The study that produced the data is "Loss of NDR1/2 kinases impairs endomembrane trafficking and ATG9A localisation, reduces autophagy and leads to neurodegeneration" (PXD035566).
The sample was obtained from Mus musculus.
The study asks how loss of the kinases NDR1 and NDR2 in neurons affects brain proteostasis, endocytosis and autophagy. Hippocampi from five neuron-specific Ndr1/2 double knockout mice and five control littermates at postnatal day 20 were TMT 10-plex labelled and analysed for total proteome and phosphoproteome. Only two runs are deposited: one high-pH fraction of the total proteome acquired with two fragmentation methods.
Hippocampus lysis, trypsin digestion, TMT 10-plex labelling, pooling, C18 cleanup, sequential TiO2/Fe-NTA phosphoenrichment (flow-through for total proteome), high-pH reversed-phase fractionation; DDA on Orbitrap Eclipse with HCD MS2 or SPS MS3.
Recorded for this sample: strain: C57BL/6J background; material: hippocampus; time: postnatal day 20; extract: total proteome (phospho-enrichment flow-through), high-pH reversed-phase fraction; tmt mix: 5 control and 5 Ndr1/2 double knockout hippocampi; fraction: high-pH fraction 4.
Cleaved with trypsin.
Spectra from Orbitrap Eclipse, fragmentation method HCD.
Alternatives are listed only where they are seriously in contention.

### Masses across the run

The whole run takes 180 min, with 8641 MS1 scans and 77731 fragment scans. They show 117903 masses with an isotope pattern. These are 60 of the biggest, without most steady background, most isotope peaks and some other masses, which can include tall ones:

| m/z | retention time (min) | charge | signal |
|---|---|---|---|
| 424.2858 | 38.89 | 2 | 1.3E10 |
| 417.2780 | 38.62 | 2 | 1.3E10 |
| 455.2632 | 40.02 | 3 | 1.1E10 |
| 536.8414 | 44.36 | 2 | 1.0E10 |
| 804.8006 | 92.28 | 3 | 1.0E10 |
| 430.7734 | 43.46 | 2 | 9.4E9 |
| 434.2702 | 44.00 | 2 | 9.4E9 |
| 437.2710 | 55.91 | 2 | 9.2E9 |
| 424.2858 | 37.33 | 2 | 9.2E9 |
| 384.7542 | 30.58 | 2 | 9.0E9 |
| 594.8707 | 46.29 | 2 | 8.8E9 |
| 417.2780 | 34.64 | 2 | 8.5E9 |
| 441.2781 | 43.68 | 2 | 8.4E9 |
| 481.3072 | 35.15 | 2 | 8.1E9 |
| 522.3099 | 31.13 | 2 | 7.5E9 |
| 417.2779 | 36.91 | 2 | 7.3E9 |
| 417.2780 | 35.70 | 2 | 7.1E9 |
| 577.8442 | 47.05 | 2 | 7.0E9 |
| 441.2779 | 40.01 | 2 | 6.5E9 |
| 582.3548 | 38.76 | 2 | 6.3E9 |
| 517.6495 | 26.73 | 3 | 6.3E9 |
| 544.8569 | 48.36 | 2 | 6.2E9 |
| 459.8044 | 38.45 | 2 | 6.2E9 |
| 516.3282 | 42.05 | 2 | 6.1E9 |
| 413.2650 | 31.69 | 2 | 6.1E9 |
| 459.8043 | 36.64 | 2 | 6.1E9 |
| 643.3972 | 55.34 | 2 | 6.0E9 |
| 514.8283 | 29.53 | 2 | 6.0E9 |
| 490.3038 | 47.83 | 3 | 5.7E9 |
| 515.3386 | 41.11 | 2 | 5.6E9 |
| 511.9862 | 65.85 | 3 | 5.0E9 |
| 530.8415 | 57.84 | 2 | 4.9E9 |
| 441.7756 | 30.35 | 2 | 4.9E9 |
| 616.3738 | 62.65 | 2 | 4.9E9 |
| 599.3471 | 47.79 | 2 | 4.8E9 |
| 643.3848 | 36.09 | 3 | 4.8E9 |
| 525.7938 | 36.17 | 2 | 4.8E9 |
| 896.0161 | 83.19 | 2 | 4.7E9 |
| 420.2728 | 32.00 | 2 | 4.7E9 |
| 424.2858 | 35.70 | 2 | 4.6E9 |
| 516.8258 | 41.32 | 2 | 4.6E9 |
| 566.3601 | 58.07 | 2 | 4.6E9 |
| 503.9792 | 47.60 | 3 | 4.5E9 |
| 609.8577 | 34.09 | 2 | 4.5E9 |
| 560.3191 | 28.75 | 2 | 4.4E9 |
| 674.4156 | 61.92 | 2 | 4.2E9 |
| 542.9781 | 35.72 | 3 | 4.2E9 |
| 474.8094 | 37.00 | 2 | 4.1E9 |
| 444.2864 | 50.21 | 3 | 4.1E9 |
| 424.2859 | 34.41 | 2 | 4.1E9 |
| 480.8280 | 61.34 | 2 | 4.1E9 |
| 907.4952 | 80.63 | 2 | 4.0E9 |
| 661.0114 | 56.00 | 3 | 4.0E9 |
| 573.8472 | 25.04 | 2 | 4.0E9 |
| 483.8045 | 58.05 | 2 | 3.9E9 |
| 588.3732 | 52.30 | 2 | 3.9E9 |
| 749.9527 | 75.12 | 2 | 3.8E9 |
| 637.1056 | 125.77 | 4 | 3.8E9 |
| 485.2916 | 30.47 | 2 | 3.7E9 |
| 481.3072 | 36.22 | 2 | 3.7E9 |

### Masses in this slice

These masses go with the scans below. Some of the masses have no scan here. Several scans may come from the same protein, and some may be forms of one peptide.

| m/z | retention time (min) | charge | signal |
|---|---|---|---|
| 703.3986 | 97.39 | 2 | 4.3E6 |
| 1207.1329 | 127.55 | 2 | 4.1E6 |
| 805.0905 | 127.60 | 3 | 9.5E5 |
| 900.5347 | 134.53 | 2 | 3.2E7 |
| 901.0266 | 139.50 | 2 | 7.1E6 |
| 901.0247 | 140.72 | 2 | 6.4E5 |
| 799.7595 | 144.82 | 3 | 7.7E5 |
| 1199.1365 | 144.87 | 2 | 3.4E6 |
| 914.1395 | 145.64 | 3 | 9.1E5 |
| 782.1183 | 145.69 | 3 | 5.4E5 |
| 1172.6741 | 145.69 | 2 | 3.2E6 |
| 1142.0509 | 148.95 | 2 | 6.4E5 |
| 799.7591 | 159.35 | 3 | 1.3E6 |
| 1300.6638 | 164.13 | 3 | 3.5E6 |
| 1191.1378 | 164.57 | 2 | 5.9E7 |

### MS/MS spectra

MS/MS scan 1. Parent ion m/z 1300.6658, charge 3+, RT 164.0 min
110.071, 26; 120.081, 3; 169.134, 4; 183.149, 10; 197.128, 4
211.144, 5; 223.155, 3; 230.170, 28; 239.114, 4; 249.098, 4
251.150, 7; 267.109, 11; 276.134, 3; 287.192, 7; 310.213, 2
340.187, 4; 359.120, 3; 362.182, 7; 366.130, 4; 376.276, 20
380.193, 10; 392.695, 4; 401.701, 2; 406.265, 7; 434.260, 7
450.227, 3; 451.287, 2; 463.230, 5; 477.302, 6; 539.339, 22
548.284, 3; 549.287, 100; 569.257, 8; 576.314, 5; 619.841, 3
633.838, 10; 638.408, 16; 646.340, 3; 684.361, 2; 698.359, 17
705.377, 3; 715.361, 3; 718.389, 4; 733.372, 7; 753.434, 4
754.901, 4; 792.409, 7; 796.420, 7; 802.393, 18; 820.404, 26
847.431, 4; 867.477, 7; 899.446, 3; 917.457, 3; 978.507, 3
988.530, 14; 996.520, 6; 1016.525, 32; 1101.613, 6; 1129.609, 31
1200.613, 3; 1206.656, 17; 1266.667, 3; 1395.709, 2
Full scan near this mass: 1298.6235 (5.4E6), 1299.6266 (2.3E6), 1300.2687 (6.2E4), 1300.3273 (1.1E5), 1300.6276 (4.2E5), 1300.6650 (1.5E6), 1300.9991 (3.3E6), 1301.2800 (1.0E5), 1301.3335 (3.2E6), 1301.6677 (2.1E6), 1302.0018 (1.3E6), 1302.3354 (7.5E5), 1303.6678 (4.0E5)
Identified fragments: 376.276: y(1)+ +K(tmt) | 539.339: y(2)+ +Y | 638.408: y(3)+ +V | 753.434: y(4)+ +D | 867.477: y(5)+ +N | 996.520: y(6)+ +E | 1206.656: y(8)+ +PI | 287.192: b(1)+ +(tmt)-G | 434.260: b(2)+ +F | 549.287: b(3)+ +D | 646.340: b(4)+ +P | 733.372: b(5)+ +S | 820.404: b(6)+ +S | 917.457: b(7)+ +P | 1016.525: b(8)+ +V | 1129.609: b(9)+ +L | 1266.667: b(10)+ +H | 633.838: b(10)++ | 1395.709: b(11)+ +E | 698.359: b(11)++ | 754.901: b(12)++ +L | 978.507: b(16)++ | 715.361: b(5)-H2O+ | 802.393: b(6)-H2O+ | 899.446: b(7)-H2O+ | 796.420: b(13)-H2O++ | 406.265: a(2)+ | 705.377: a(5)+ | 792.409: a(6)+ | 988.530: a(8)+ | 1101.613: a(9)+ | 169.134: internal PV-CO | 183.149: internal LP-CO | 197.128: internal PV | 211.144: internal LP | 223.155: internal LH-CO | 239.114: internal HE-CO | 249.098: internal HE-H2O | 251.150: internal LH | 267.109: internal HE | 276.134: internal FQ | 310.213: internal PVL | 340.187: internal PIE | 359.120: internal END | 362.182: internal LHE-H2O | 366.130: internal SYD | 380.193: internal LHE | 569.257: internal PIEND | 576.314: internal PVLHE | 110.071: imm. H | 120.081: imm. F | 230.170: intact tag
Matches:
- (tmt)-GFDPSSPVLHELTFQAM(ox)SYDLLPIENDVYK(tmt)	confident, 99%
From: Syntaxin-binding protein 1 (Stxbp1, O08599)

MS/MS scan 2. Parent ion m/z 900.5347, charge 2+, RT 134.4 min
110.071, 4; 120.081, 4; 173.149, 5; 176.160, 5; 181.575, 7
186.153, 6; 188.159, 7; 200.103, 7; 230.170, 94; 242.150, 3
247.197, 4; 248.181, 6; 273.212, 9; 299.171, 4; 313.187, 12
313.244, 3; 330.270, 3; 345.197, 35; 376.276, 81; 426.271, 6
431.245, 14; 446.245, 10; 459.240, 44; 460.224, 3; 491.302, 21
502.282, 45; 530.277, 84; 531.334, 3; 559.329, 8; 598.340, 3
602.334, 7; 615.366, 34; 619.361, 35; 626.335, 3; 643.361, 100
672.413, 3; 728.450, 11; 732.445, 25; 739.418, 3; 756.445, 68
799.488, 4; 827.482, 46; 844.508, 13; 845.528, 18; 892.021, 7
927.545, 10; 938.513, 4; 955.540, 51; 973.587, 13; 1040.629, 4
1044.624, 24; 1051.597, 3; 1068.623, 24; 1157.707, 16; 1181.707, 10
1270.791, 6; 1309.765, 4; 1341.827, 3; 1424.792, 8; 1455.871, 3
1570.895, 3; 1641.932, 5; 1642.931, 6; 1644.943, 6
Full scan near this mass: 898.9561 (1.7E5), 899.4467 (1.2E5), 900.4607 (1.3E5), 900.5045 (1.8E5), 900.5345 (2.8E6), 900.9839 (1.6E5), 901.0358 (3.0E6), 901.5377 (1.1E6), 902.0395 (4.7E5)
Identified fragments: 376.276: y(1)+ +K(tmt) | 491.302: y(2)+ +D | 619.361: y(3)+ +Q | 732.445: y(4)+ +I | 845.528: y(5)+ +L | 973.587: y(6)+ +Q | 1044.624: y(7)+ +A | 1157.707: y(8)+ +L | 1270.791: y(9)+ +L | 1341.827: y(10)+ +A | 1455.871: y(11)+ +N | 345.197: b(1)+ +(tmt)-D | 459.240: b(2)+ +N | 530.277: b(3)+ +A | 643.361: b(4)+ +L | 756.445: b(5)+ +L | 827.482: b(6)+ +A | 955.540: b(7)+ +Q | 1068.623: b(8)+ +L | 1181.707: b(9)+ +I | 1309.765: b(10)+ +Q | 1424.792: b(11)+ +D | 602.334: y(3)-NH3+ | 626.335: b(4)-NH3+ | 739.418: b(5)-NH3+ | 938.513: b(7)-NH3+ | 1051.597: b(8)-NH3+ | 431.245: a(2)+ | 502.282: a(3)+ | 615.366: a(4)+ | 728.450: a(5)+ | 799.488: a(6)+ | 927.545: a(7)+ | 1040.629: a(8)+ | 892.021: precursor-NH3++ | 200.103: internal AQ | 242.150: internal QL | 299.171: internal NAL | 313.187: internal LAQ | 426.271: internal LLAQ | 230.170: intact tag
Matches:
- (tmt)-DNALLAQLIQDK(tmt)	confident, 99%
From: Syntaxin-binding protein 1 (Stxbp1, O08599)

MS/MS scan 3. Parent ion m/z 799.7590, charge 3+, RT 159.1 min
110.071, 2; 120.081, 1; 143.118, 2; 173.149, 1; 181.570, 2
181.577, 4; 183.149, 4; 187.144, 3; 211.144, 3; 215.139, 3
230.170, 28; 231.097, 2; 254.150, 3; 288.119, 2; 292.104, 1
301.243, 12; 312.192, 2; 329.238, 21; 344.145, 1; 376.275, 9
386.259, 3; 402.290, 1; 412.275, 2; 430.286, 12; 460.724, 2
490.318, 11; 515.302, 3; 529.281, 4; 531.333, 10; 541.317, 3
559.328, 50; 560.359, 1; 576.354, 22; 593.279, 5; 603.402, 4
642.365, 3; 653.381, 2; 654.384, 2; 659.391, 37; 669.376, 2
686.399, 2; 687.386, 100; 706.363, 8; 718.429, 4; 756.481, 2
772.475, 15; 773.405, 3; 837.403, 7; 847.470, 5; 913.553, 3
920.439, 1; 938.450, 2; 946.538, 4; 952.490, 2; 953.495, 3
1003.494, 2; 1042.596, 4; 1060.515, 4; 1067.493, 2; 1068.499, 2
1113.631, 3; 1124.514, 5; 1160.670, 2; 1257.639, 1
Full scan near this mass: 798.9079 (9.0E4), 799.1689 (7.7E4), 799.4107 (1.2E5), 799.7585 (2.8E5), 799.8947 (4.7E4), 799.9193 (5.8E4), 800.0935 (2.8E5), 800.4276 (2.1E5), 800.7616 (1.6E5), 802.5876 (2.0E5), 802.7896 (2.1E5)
Identified fragments: 376.275: y(1)+ +K(tmt) | 490.318: y(2)+ +N | 603.402: y(3)+ +I | 718.429: y(4)+ +D | 847.470: y(5)+ +E | 946.538: y(6)+ +V | 1160.670: y(8)+ +TI | 593.279: b(3)+ +(tmt)-M(ox)TD | 706.363: b(4)+ +I | 837.403: b(5)+ +M | 938.450: b(6)+ +T | 1067.493: b(7)+ +E | 1124.514: b(8)+ +G | 1042.596: y(7)-NH3+ | 529.281: b(3)-CH4SO+ | 642.365: b(4)-CH4SO+ | 773.405: b(5)-CH4SO+ | 920.439: b(6)-H2O+ | 1003.494: b(7)-CH4SO+ | 1060.515: b(8)-CH4SO+ | 230.170: intact tag | 1068.499: b(7)+ 13C
Matches:
- (tmt)-M(ox)TDIMTEGITIVEDINK(tmt)	confident, 99%
From: Syntaxin-binding protein 1 (Stxbp1, O08599)

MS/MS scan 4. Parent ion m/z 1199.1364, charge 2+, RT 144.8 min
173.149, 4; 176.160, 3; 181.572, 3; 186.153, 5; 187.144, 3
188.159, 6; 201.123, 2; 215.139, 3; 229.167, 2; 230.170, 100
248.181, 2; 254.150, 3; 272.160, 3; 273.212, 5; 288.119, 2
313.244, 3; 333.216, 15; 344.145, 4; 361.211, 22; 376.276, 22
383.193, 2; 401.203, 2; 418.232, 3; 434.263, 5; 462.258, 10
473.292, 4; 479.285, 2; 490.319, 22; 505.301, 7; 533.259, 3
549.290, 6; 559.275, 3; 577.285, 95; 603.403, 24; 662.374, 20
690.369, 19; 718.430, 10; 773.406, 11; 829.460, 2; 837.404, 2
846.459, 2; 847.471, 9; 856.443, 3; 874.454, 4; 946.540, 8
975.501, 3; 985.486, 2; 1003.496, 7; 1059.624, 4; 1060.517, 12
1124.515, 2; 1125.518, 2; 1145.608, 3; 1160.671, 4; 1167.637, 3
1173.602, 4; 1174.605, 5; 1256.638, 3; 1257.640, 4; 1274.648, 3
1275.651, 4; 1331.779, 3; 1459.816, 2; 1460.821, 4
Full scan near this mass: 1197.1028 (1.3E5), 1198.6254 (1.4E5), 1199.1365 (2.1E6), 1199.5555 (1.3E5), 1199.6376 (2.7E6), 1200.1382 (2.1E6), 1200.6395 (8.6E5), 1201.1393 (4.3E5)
The same neutral mass as scan 3, in a different charge state, but 14 min earlier. A modification may sit on another residue here, which would move the fragments between the two sites. Recurring here: that scan's b(8)+, y(1)+, y(2)+, y(3)+, y(4)+, y(5)+, y(6)+ and y(8)+.
Identified fragments: 376.276: y(1)+ +K(tmt) | 490.319: y(2)+ +N | 603.403: y(3)+ +I | 718.430: y(4)+ +D | 847.471: y(5)+ +E | 946.540: y(6)+ +V | 1059.624: y(7)+ +I | 1160.671: y(8)+ +T | 1459.816: y(11)+ +EGI | 361.211: b(1)+ +(tmt)-M | 462.258: b(2)+ +T | 577.285: b(3)+ +D | 690.369: b(4)+ +I | 837.404: b(5)+ +M(ox) | 1124.515: b(8)+ +TEG | 473.292: y(2)-NH3+ | 829.460: y(5)-H2O+ | 559.275: b(3)-H2O+ | 773.406: b(5)-CH4SO+ | 874.454: b(6)-CH4SO+ | 1003.496: b(7)-CH4SO+ | 1060.517: b(8)-CH4SO+ | 1173.602: b(9)-CH4SO+ | 1274.648: b(10)-CH4SO+ | 333.216: a(1)+ | 434.263: a(2)+ | 549.290: a(3)+ | 662.374: a(4)+ | 187.144: internal IT-CO | 215.139: internal IT | 254.150: internal GIT-H2O | 272.160: internal GIT | 288.119: internal TEG | 344.145: internal VED | 401.203: internal TEGI | 230.170: intact tag | 1125.518: b(8)+ 13C | 1174.605: b(9)-CH4SO+ 13C | 1275.651: b(10)-CH4SO+ 13C | 1460.821: y(11)+ 13C
Matches:
- (tmt)-MTDIM(ox)TEGITIVEDINK(tmt)	confident, 99%
From: Syntaxin-binding protein 1 (Stxbp1, O08599)

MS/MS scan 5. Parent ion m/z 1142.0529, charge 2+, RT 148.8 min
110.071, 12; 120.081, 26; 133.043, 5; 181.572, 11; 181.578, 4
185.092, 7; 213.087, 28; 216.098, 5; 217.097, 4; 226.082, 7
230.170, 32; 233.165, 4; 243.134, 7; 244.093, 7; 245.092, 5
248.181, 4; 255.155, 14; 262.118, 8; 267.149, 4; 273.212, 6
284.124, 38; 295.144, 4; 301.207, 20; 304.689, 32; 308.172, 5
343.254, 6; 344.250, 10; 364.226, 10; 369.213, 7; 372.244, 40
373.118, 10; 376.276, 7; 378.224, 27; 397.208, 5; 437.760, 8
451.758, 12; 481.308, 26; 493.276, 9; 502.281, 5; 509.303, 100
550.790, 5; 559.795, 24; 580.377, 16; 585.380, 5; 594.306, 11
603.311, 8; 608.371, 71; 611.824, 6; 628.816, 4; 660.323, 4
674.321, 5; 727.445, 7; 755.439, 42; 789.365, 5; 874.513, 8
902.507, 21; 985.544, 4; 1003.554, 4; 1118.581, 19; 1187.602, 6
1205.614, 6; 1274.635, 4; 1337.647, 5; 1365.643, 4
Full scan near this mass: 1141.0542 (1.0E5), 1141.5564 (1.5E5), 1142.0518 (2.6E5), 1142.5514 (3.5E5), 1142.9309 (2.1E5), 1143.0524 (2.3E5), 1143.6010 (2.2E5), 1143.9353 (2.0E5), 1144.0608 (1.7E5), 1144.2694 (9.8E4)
Identified fragments: 301.207: b(1)+ +(tmt)-A | 372.244: b(2)+ +A | 509.303: b(3)+ +H | 608.371: b(4)+ +V | 755.439: b(5)+ +F | 902.507: b(6)+ +F | 1003.554: b(7)+ +T | 1118.581: b(8)+ +D | 1205.614: b(9)+ +S | 603.311: b(9)++ | 1365.643: b(10)+ +C(cam) | 789.365: b(12)++ +PD | 243.134: y(2)-H2O+ | 985.544: b(7)-H2O+ | 1187.602: b(9)-H2O+ | 594.306: b(9)-H2O++ | 674.321: b(10)-H2O++ | 273.212: a(1)+ | 344.250: a(2)+ | 481.308: a(3)+ | 580.377: a(4)+ | 727.445: a(5)+ | 874.513: a(6)+ | 1337.647: a(10)+ | 185.092: internal PD-CO | 213.087: internal PD | 216.098: internal NE-CO | 226.082: internal NE-H2O | 244.093: internal NE | 262.118: internal FN | 267.149: internal FF-CO | 284.124: internal PDA | 295.144: internal FF | 308.172: internal AHV | 373.118: internal C(cam)PD | 397.208: internal PDAL | 110.071: imm. H | 120.081: imm. F | 133.043: imm. C(cam) | 230.170: intact tag
Matches:
- (tmt)-AAHVFFTDSC(cam)PDALFNEL	confident, 99%
From: Syntaxin-binding protein 1 (Stxbp1, O08599)

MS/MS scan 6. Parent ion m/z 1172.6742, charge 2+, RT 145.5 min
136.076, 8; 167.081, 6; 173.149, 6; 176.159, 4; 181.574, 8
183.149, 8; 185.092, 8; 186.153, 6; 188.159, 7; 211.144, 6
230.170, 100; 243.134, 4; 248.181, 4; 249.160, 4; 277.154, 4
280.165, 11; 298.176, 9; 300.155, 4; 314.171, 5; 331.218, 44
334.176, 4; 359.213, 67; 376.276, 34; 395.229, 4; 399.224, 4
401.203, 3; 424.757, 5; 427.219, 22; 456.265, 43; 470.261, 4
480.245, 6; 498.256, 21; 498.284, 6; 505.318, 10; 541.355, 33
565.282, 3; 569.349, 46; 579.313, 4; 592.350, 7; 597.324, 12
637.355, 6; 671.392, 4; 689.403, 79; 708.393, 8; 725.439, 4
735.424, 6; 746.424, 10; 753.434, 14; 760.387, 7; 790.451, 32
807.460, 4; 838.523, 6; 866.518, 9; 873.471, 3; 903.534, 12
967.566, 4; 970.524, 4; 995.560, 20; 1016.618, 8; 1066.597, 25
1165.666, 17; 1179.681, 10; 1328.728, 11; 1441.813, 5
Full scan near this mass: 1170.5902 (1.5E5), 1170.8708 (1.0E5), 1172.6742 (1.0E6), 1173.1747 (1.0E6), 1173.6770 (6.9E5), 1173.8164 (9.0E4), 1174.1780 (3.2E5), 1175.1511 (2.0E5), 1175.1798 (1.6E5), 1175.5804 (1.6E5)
Identified fragments: 376.276: y(1)+ +K(tmt) | 505.318: y(2)+ +E | 592.350: y(3)+ +S | 689.403: y(4)+ +P | 790.451: y(5)+ +T | 903.534: y(6)+ +I | 1016.618: y(7)+ +L | 1179.681: y(8)+ +Y | 359.213: b(1)+ +(tmt)-E | 456.265: b(2)+ +P | 569.349: b(3)+ +L | 753.434: b(5)+ +PS | 866.518: b(6)+ +L | 995.560: b(7)+ +E | 1066.597: b(8)+ +A | 1165.666: b(9)+ +V | 1328.728: b(10)+ +Y | 1441.813: b(11)+ +L | 671.392: y(4)-H2O+ | 735.424: b(5)-H2O+ | 331.218: a(1)+ | 541.355: a(3)+ | 725.439: a(5)+ | 838.523: a(6)+ | 967.566: a(7)+ | 167.081: internal PS-H2O | 183.149: internal PL-CO | 185.092: internal PS | 211.144: internal PL | 243.134: internal LE | 249.160: internal YL-CO | 277.154: internal YL | 280.165: internal LPS-H2O | 298.176: internal LPS | 300.155: internal EAV | 314.171: internal LEA | 334.176: internal AVY | 395.229: internal PLPS | 399.224: internal ITPS | 401.203: internal SLEA | 427.219: internal PSLE | 498.256: internal PSLEA | 597.324: internal PSLEAV | 637.355: internal PLPSLE | 136.076: imm. Y | 230.170: intact tag
Matches:
- (tmt)-EPLPSLEAVYLITPSEK(tmt)	confident, 99%
From: Syntaxin-binding protein 1 (Stxbp1, O08599)

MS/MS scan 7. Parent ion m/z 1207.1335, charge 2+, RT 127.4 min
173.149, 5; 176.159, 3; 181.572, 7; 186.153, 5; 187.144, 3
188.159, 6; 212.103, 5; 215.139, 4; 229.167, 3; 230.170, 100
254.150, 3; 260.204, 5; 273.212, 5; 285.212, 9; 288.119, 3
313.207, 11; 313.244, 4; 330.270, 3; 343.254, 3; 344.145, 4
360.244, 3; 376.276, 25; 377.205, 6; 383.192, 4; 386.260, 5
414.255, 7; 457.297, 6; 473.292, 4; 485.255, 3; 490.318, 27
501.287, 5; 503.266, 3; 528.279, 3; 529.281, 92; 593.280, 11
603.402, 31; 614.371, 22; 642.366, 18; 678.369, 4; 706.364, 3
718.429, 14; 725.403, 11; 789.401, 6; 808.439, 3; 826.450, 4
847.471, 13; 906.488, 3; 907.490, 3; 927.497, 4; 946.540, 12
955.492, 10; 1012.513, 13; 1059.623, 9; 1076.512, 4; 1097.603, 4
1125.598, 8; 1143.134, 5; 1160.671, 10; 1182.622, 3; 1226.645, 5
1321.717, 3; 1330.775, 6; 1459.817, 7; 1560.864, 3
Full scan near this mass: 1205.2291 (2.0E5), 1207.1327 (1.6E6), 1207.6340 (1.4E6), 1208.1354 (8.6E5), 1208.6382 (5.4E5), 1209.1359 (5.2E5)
Against scan 4, the neutral mass is about 15.99 Da heavier. The peaks in common include that scan's y(2)+, y(3)+, y(4)+, y(5)+, y(6)+, y(7)+, y(8)+ and y(11)+. Moved by the same mass: that scan's b(1)+ to 377.205, b(3)+ to 593.280, b(4)+ to 706.364.
Identified fragments: 376.276: y(1)+ +K(tmt) | 490.318: y(2)+ +N | 603.402: y(3)+ +I | 718.429: y(4)+ +D | 847.471: y(5)+ +E | 946.540: y(6)+ +V | 1059.623: y(7)+ +I | 1160.671: y(8)+ +T | 1330.775: y(10)+ +GI | 1459.817: y(11)+ +E | 1560.864: y(12)+ +T | 377.205: b(1)+ +(tmt)-M(ox) | 593.280: b(3)+ +TD | 706.364: b(4)+ +I | 473.292: y(2)-NH3+ | 414.255: b(2)-CH4SO+ | 529.281: b(3)-CH4SO+ | 642.366: b(4)-CH4SO+ | 789.401: b(5)-CH4SO+ | 1076.512: b(8)-CH4SO+ | 678.369: a(4)+ | 288.119: internal TEG | 344.145: internal VED | 230.170: intact tag
Matches:
- (tmt)-M(ox)TDIM(ox)TEGITIVEDINK(tmt)	confident, 99%
From: Syntaxin-binding protein 1 (Stxbp1, O08599)

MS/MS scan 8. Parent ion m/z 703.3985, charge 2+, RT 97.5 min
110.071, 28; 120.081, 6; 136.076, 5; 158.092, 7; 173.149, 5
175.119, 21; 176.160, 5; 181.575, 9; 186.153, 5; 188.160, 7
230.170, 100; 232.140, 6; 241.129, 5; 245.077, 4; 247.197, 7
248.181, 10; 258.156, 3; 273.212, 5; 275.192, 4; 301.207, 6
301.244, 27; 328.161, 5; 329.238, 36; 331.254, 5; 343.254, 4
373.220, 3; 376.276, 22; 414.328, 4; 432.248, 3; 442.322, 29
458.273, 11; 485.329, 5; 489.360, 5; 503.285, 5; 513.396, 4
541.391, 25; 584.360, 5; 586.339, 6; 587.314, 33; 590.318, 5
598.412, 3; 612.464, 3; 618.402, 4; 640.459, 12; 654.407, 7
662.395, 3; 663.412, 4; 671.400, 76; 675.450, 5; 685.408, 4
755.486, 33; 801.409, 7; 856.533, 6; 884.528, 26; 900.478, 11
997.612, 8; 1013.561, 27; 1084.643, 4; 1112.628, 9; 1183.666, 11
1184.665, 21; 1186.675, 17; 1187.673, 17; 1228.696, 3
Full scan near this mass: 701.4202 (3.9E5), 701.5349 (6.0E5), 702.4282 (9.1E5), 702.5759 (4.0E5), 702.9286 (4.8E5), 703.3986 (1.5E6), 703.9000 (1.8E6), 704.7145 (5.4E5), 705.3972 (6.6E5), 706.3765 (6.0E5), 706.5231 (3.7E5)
Identified fragments: 175.119: y(1)+ +R | 329.238: b(1)+ +(tmt)-V | 442.322: b(2)+ +L | 541.391: b(3)+ +V | 640.459: b(4)+ +V | 755.486: b(5)+ +D | 884.528: b(6)+ +Q(deam) | 997.612: b(7)+ +L | 1084.643: b(8)+ +S | 158.092: y(1)-NH3+ | 258.156: y(2)-CH4SO+ | 458.273: y(4)-CH4SO+ | 587.314: y(5)-CH4SO+ | 801.409: y(7)-CH4SO+ | 900.478: y(8)-CH4SO+ | 1013.561: y(9)-CH4SO+ | 301.244: a(1)+ | 414.328: a(2)+ | 513.396: a(3)+ | 612.464: a(4)+ | 856.533: a(6)+ | 671.400: precursor-CH4SO++ | 230.170: intact tag
Matches:
- (tmt)-VLVVDQ(deam)LSM(ox)R	confident, 99%
From: Syntaxin-binding protein 1 (Stxbp1, O08599)

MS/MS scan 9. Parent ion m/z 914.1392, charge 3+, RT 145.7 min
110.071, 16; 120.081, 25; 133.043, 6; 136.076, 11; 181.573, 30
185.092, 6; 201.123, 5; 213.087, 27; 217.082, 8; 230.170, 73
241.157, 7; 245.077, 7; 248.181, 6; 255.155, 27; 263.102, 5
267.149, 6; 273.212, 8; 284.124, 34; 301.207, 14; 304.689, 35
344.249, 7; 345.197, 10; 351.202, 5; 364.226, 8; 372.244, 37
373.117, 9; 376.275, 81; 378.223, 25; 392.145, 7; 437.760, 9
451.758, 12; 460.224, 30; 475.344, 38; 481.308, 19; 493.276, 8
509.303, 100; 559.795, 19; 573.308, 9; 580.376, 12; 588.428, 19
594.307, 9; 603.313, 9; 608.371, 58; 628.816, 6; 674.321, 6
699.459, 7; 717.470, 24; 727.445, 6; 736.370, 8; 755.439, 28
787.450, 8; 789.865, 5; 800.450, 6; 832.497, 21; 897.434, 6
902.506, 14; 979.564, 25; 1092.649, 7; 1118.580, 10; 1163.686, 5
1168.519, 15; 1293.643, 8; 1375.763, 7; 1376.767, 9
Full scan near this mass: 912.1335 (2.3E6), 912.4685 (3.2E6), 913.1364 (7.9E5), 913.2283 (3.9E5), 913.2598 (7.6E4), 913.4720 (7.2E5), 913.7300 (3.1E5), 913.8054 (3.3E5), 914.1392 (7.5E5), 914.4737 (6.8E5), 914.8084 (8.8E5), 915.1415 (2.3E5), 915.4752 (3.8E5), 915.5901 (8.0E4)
Compared with scan 5, the neutral mass is about 457.30 Da heavier. Shared peaks include that scan's b(1)+, b(2)+, b(3)+, b(4)+, b(5)+, b(6)+, b(8)+ and b(9)++.
Identified fragments: 376.275: y(1)+ +K(tmt) | 475.344: y(2)+ +V | 588.428: y(3)+ +L | 717.470: y(4)+ +E | 832.497: y(5)+ +N(deam) | 979.564: y(6)+ +F | 1092.649: y(7)+ +L | 1163.686: y(8)+ +A | 1375.763: y(10)+ +PD | 301.207: b(1)+ +(tmt)-A | 372.244: b(2)+ +A | 509.303: b(3)+ +H | 255.155: b(3)++ | 608.371: b(4)+ +V | 304.689: b(4)++ | 755.439: b(5)+ +F | 378.223: b(5)++ | 902.506: b(6)+ +F | 451.758: b(6)++ | 1118.580: b(8)+ +TD | 559.795: b(8)++ | 603.313: b(9)++ +S | 699.459: y(4)-H2O+ | 493.276: b(7)-H2O++ | 594.307: b(9)-H2O++ | 674.321: b(10)-H2O++ | 273.212: a(1)+ | 344.249: a(2)+ | 481.308: a(3)+ | 580.376: a(4)+ | 727.445: a(5)+ | 185.092: internal PD-CO | 213.087: internal PD | 217.082: internal TD | 245.077: internal N(deam)E | 263.102: internal FN(deam) | 284.124: internal PDA | 373.117: internal C(cam)PD | 392.145: internal FN(deam)E | 110.071: imm. H | 120.081: imm. F | 133.043: imm. C(cam) | 230.170: intact tag | 1376.767: y(10)+ 13C
Matches:
- (tmt)-AAHVFFTDSC(cam)PDALFN(deam)ELVK(tmt)	confident, 99%
From: Syntaxin-binding protein 1 (Stxbp1, O08599)

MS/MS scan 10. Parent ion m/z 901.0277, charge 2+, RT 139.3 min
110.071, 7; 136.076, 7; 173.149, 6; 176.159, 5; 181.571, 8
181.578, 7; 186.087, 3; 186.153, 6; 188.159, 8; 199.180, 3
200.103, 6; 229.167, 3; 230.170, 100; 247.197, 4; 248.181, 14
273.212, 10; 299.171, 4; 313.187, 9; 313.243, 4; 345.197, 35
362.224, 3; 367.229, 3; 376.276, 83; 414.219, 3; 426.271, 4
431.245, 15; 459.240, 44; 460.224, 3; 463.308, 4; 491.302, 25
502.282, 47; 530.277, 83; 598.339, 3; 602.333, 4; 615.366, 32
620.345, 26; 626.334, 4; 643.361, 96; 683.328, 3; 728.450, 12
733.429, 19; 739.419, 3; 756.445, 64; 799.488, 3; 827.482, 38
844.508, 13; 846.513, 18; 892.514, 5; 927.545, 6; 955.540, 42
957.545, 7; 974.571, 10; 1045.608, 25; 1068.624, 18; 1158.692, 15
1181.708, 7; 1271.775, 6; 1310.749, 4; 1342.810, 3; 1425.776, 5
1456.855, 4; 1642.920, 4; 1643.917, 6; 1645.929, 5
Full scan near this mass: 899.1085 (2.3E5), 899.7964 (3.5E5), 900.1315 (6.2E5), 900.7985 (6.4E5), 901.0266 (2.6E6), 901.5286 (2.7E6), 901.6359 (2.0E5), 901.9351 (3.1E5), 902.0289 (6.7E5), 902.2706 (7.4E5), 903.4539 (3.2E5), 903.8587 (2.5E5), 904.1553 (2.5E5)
Against scan 2, the neutral mass is about 0.99 Da heavier. The peaks in common include scan 2's b(4)+, b(5)+, b(6)+, b(7)+, b(8)+, b(9)+, y(1)+ and y(2)+. Moved by the same mass: that scan's b(10)+ to 1310.749, b(11)+ to 1425.776, y(3)+ to 620.345, y(4)+ to 733.429, y(5)+ to 846.513.
Identified fragments: 376.276: y(1)+ +K(tmt) | 491.302: y(2)+ +D | 620.345: y(3)+ +Q(deam) | 733.429: y(4)+ +I | 846.513: y(5)+ +L | 974.571: y(6)+ +Q | 1045.608: y(7)+ +A | 1158.692: y(8)+ +L | 1271.775: y(9)+ +L | 1342.810: y(10)+ +A | 1456.855: y(11)+ +N | 345.197: b(1)+ +(tmt)-D | 459.240: b(2)+ +N | 530.277: b(3)+ +A | 643.361: b(4)+ +L | 756.445: b(5)+ +L | 827.482: b(6)+ +A | 955.540: b(7)+ +Q | 1068.624: b(8)+ +L | 1181.708: b(9)+ +I | 1310.749: b(10)+ +Q(deam) | 1425.776: b(11)+ +D | 602.333: y(3)-H2O+ | 957.545: y(6)-NH3+ | 626.334: b(4)-NH3+ | 739.419: b(5)-NH3+ | 431.245: a(2)+ | 502.282: a(3)+ | 615.366: a(4)+ | 728.450: a(5)+ | 799.488: a(6)+ | 927.545: a(7)+ | 892.514: precursor-NH3++ | 186.087: internal NA | 200.103: internal AQ | 299.171: internal NAL | 313.187: internal LAQ | 426.271: internal LLAQ | 230.170: intact tag
Matches:
- (tmt)-DNALLAQLIQ(deam)DK(tmt)	confident, 99%
From: Syntaxin-binding protein 1 (Stxbp1, O08599)

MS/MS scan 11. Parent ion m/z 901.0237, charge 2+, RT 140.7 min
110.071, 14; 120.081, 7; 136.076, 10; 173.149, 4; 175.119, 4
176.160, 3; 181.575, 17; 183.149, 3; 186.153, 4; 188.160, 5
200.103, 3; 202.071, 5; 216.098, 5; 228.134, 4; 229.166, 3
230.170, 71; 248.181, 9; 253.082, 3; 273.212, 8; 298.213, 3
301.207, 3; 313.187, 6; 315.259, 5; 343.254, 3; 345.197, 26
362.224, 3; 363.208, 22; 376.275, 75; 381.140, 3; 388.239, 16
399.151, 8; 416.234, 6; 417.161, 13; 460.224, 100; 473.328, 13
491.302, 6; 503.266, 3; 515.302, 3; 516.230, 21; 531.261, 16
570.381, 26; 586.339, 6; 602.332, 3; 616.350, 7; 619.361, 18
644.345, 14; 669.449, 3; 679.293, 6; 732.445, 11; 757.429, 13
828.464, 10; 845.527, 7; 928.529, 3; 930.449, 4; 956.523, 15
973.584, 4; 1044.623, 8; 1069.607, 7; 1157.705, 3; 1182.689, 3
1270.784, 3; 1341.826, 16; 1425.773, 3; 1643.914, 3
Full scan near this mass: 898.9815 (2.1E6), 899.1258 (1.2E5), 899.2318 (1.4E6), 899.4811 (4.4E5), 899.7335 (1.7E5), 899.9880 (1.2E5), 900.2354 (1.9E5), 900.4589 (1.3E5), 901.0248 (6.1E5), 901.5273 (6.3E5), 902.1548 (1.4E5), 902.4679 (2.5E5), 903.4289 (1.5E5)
Same precursor as scan 10. A modification may sit on another residue here, which would move the fragments between the two sites. Shared peaks include that scan's b(1)+, b(11)+, y(1)+ and y(2)+.
Identified fragments: 376.275: y(1)+ +K(tmt) | 491.302: y(2)+ +D | 619.361: y(3)+ +Q | 732.445: y(4)+ +I | 845.527: y(5)+ +L | 973.584: y(6)+ +Q | 1044.623: y(7)+ +A | 1157.705: y(8)+ +L | 1270.784: y(9)+ +L | 1341.826: y(10)+ +A | 345.197: b(1)+ +(tmt)-D | 460.224: b(2)+ +N(deam) | 531.261: b(3)+ +A | 644.345: b(4)+ +L | 757.429: b(5)+ +L | 828.464: b(6)+ +A | 956.523: b(7)+ +Q | 1069.607: b(8)+ +L | 1182.689: b(9)+ +I | 1425.773: b(11)+ +QD | 602.332: y(3)-NH3+ | 503.266: a(3)+ | 616.350: a(4)+ | 928.529: a(7)+ | 200.103: internal AQ | 298.213: internal ALL | 313.187: internal LAQ | 230.170: intact tag
Matches:
- (tmt)-DN(deam)ALLAQLIQDK(tmt)	confident, 99%
From: Syntaxin-binding protein 1 (Stxbp1, O08599)

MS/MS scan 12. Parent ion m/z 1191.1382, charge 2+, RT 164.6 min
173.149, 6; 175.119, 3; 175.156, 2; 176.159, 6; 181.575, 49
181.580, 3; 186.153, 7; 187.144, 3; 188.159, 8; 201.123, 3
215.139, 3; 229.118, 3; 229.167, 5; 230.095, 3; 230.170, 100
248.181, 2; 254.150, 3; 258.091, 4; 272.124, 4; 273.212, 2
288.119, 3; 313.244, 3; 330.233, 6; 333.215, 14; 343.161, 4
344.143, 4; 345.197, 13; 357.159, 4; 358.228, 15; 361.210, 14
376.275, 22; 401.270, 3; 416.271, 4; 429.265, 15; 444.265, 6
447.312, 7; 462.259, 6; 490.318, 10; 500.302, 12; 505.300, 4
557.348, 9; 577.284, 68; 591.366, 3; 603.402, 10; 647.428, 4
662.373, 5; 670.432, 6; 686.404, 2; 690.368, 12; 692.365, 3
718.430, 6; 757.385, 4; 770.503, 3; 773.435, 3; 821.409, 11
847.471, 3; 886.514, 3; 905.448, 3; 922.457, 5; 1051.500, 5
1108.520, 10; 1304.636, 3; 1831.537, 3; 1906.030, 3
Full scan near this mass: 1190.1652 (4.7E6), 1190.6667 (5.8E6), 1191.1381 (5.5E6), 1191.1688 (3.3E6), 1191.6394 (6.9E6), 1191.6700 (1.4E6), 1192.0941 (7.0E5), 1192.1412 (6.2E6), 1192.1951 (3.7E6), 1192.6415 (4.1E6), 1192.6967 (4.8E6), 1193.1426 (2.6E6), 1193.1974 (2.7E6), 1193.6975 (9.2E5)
Against scan 3, the neutral mass is about 15.99 Da lighter. Shared peaks include that scan's y(1)+, y(2)+, y(3)+, y(4)+ and y(5)+. Shifted by that mass: that scan's b(3)+ to 577.284, b(4)+ to 690.368, b(5)+ to 821.409, b(6)+ to 922.457, b(7)+ to 1051.500.
Identified fragments: 376.275: y(1)+ +K(tmt) | 490.318: y(2)+ +N | 603.402: y(3)+ +I | 718.430: y(4)+ +D | 847.471: y(5)+ +E | 361.210: b(1)+ +(tmt)-M | 462.259: b(2)+ +T | 577.284: b(3)+ +D | 690.368: b(4)+ +I | 821.409: b(5)+ +M | 922.457: b(6)+ +T | 1051.500: b(7)+ +E | 1108.520: b(8)+ +G | 1304.636: b(10)-H2O+ | 333.215: a(1)+ | 662.373: a(4)+ | 288.119: internal TEG | 343.161: internal DIN | 344.143: internal VED | 230.170: intact tag
Matches:
- (tmt)-MTDIMTEGITIVEDINK(tmt)	confident, 99%
From: Syntaxin-binding protein 1 (Stxbp1, O08599)

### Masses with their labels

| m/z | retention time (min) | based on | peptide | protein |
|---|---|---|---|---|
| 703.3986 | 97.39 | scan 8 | (tmt)-VLVVDQ(deam)LSM(ox)R | Stxbp1 |
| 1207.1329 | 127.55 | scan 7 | (tmt)-M(ox)TDIM(ox)TEGITIVEDINK(tmt) | Stxbp1 |
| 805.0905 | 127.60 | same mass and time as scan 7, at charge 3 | (tmt)-M(ox)TDIM(ox)TEGITIVEDINK(tmt) | Stxbp1 |
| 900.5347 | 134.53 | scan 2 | (tmt)-DNALLAQLIQDK(tmt) | Stxbp1 |
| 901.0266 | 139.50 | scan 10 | (tmt)-DNALLAQLIQ(deam)DK(tmt) | Stxbp1 |
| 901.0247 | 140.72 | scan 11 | (tmt)-DN(deam)ALLAQLIQDK(tmt) | Stxbp1 |
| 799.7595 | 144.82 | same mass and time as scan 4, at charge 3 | (tmt)-MTDIM(ox)TEGITIVEDINK(tmt) | Stxbp1 |
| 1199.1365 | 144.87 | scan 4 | (tmt)-MTDIM(ox)TEGITIVEDINK(tmt) | Stxbp1 |
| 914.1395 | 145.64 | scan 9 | (tmt)-AAHVFFTDSC(cam)PDALFN(deam)ELVK(tmt) | Stxbp1 |
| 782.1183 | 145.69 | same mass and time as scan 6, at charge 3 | (tmt)-EPLPSLEAVYLITPSEK(tmt) | Stxbp1 |
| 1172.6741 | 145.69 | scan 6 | (tmt)-EPLPSLEAVYLITPSEK(tmt) | Stxbp1 |
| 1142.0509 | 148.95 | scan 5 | (tmt)-AAHVFFTDSC(cam)PDALFNEL | Stxbp1 |
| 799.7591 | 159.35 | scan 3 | (tmt)-M(ox)TDIMTEGITIVEDINK(tmt) | Stxbp1 |
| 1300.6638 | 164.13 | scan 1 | (tmt)-GFDPSSPVLHELTFQAM(ox)SYDLLPIENDVYK(tmt) | Stxbp1 |
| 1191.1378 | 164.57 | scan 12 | (tmt)-MTDIMTEGITIVEDINK(tmt) | Stxbp1 |

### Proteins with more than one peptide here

- Scans 1, 2, 3, 4, 5, 6, 7, 8, 9, 10, 11 and 12: 7 peptides of Syntaxin-binding protein 1 (Stxbp1, O08599). These scans cover residues 30-39, 47-63, 66-82, 101-120, 197-208 and 236-265 of its 594 residues.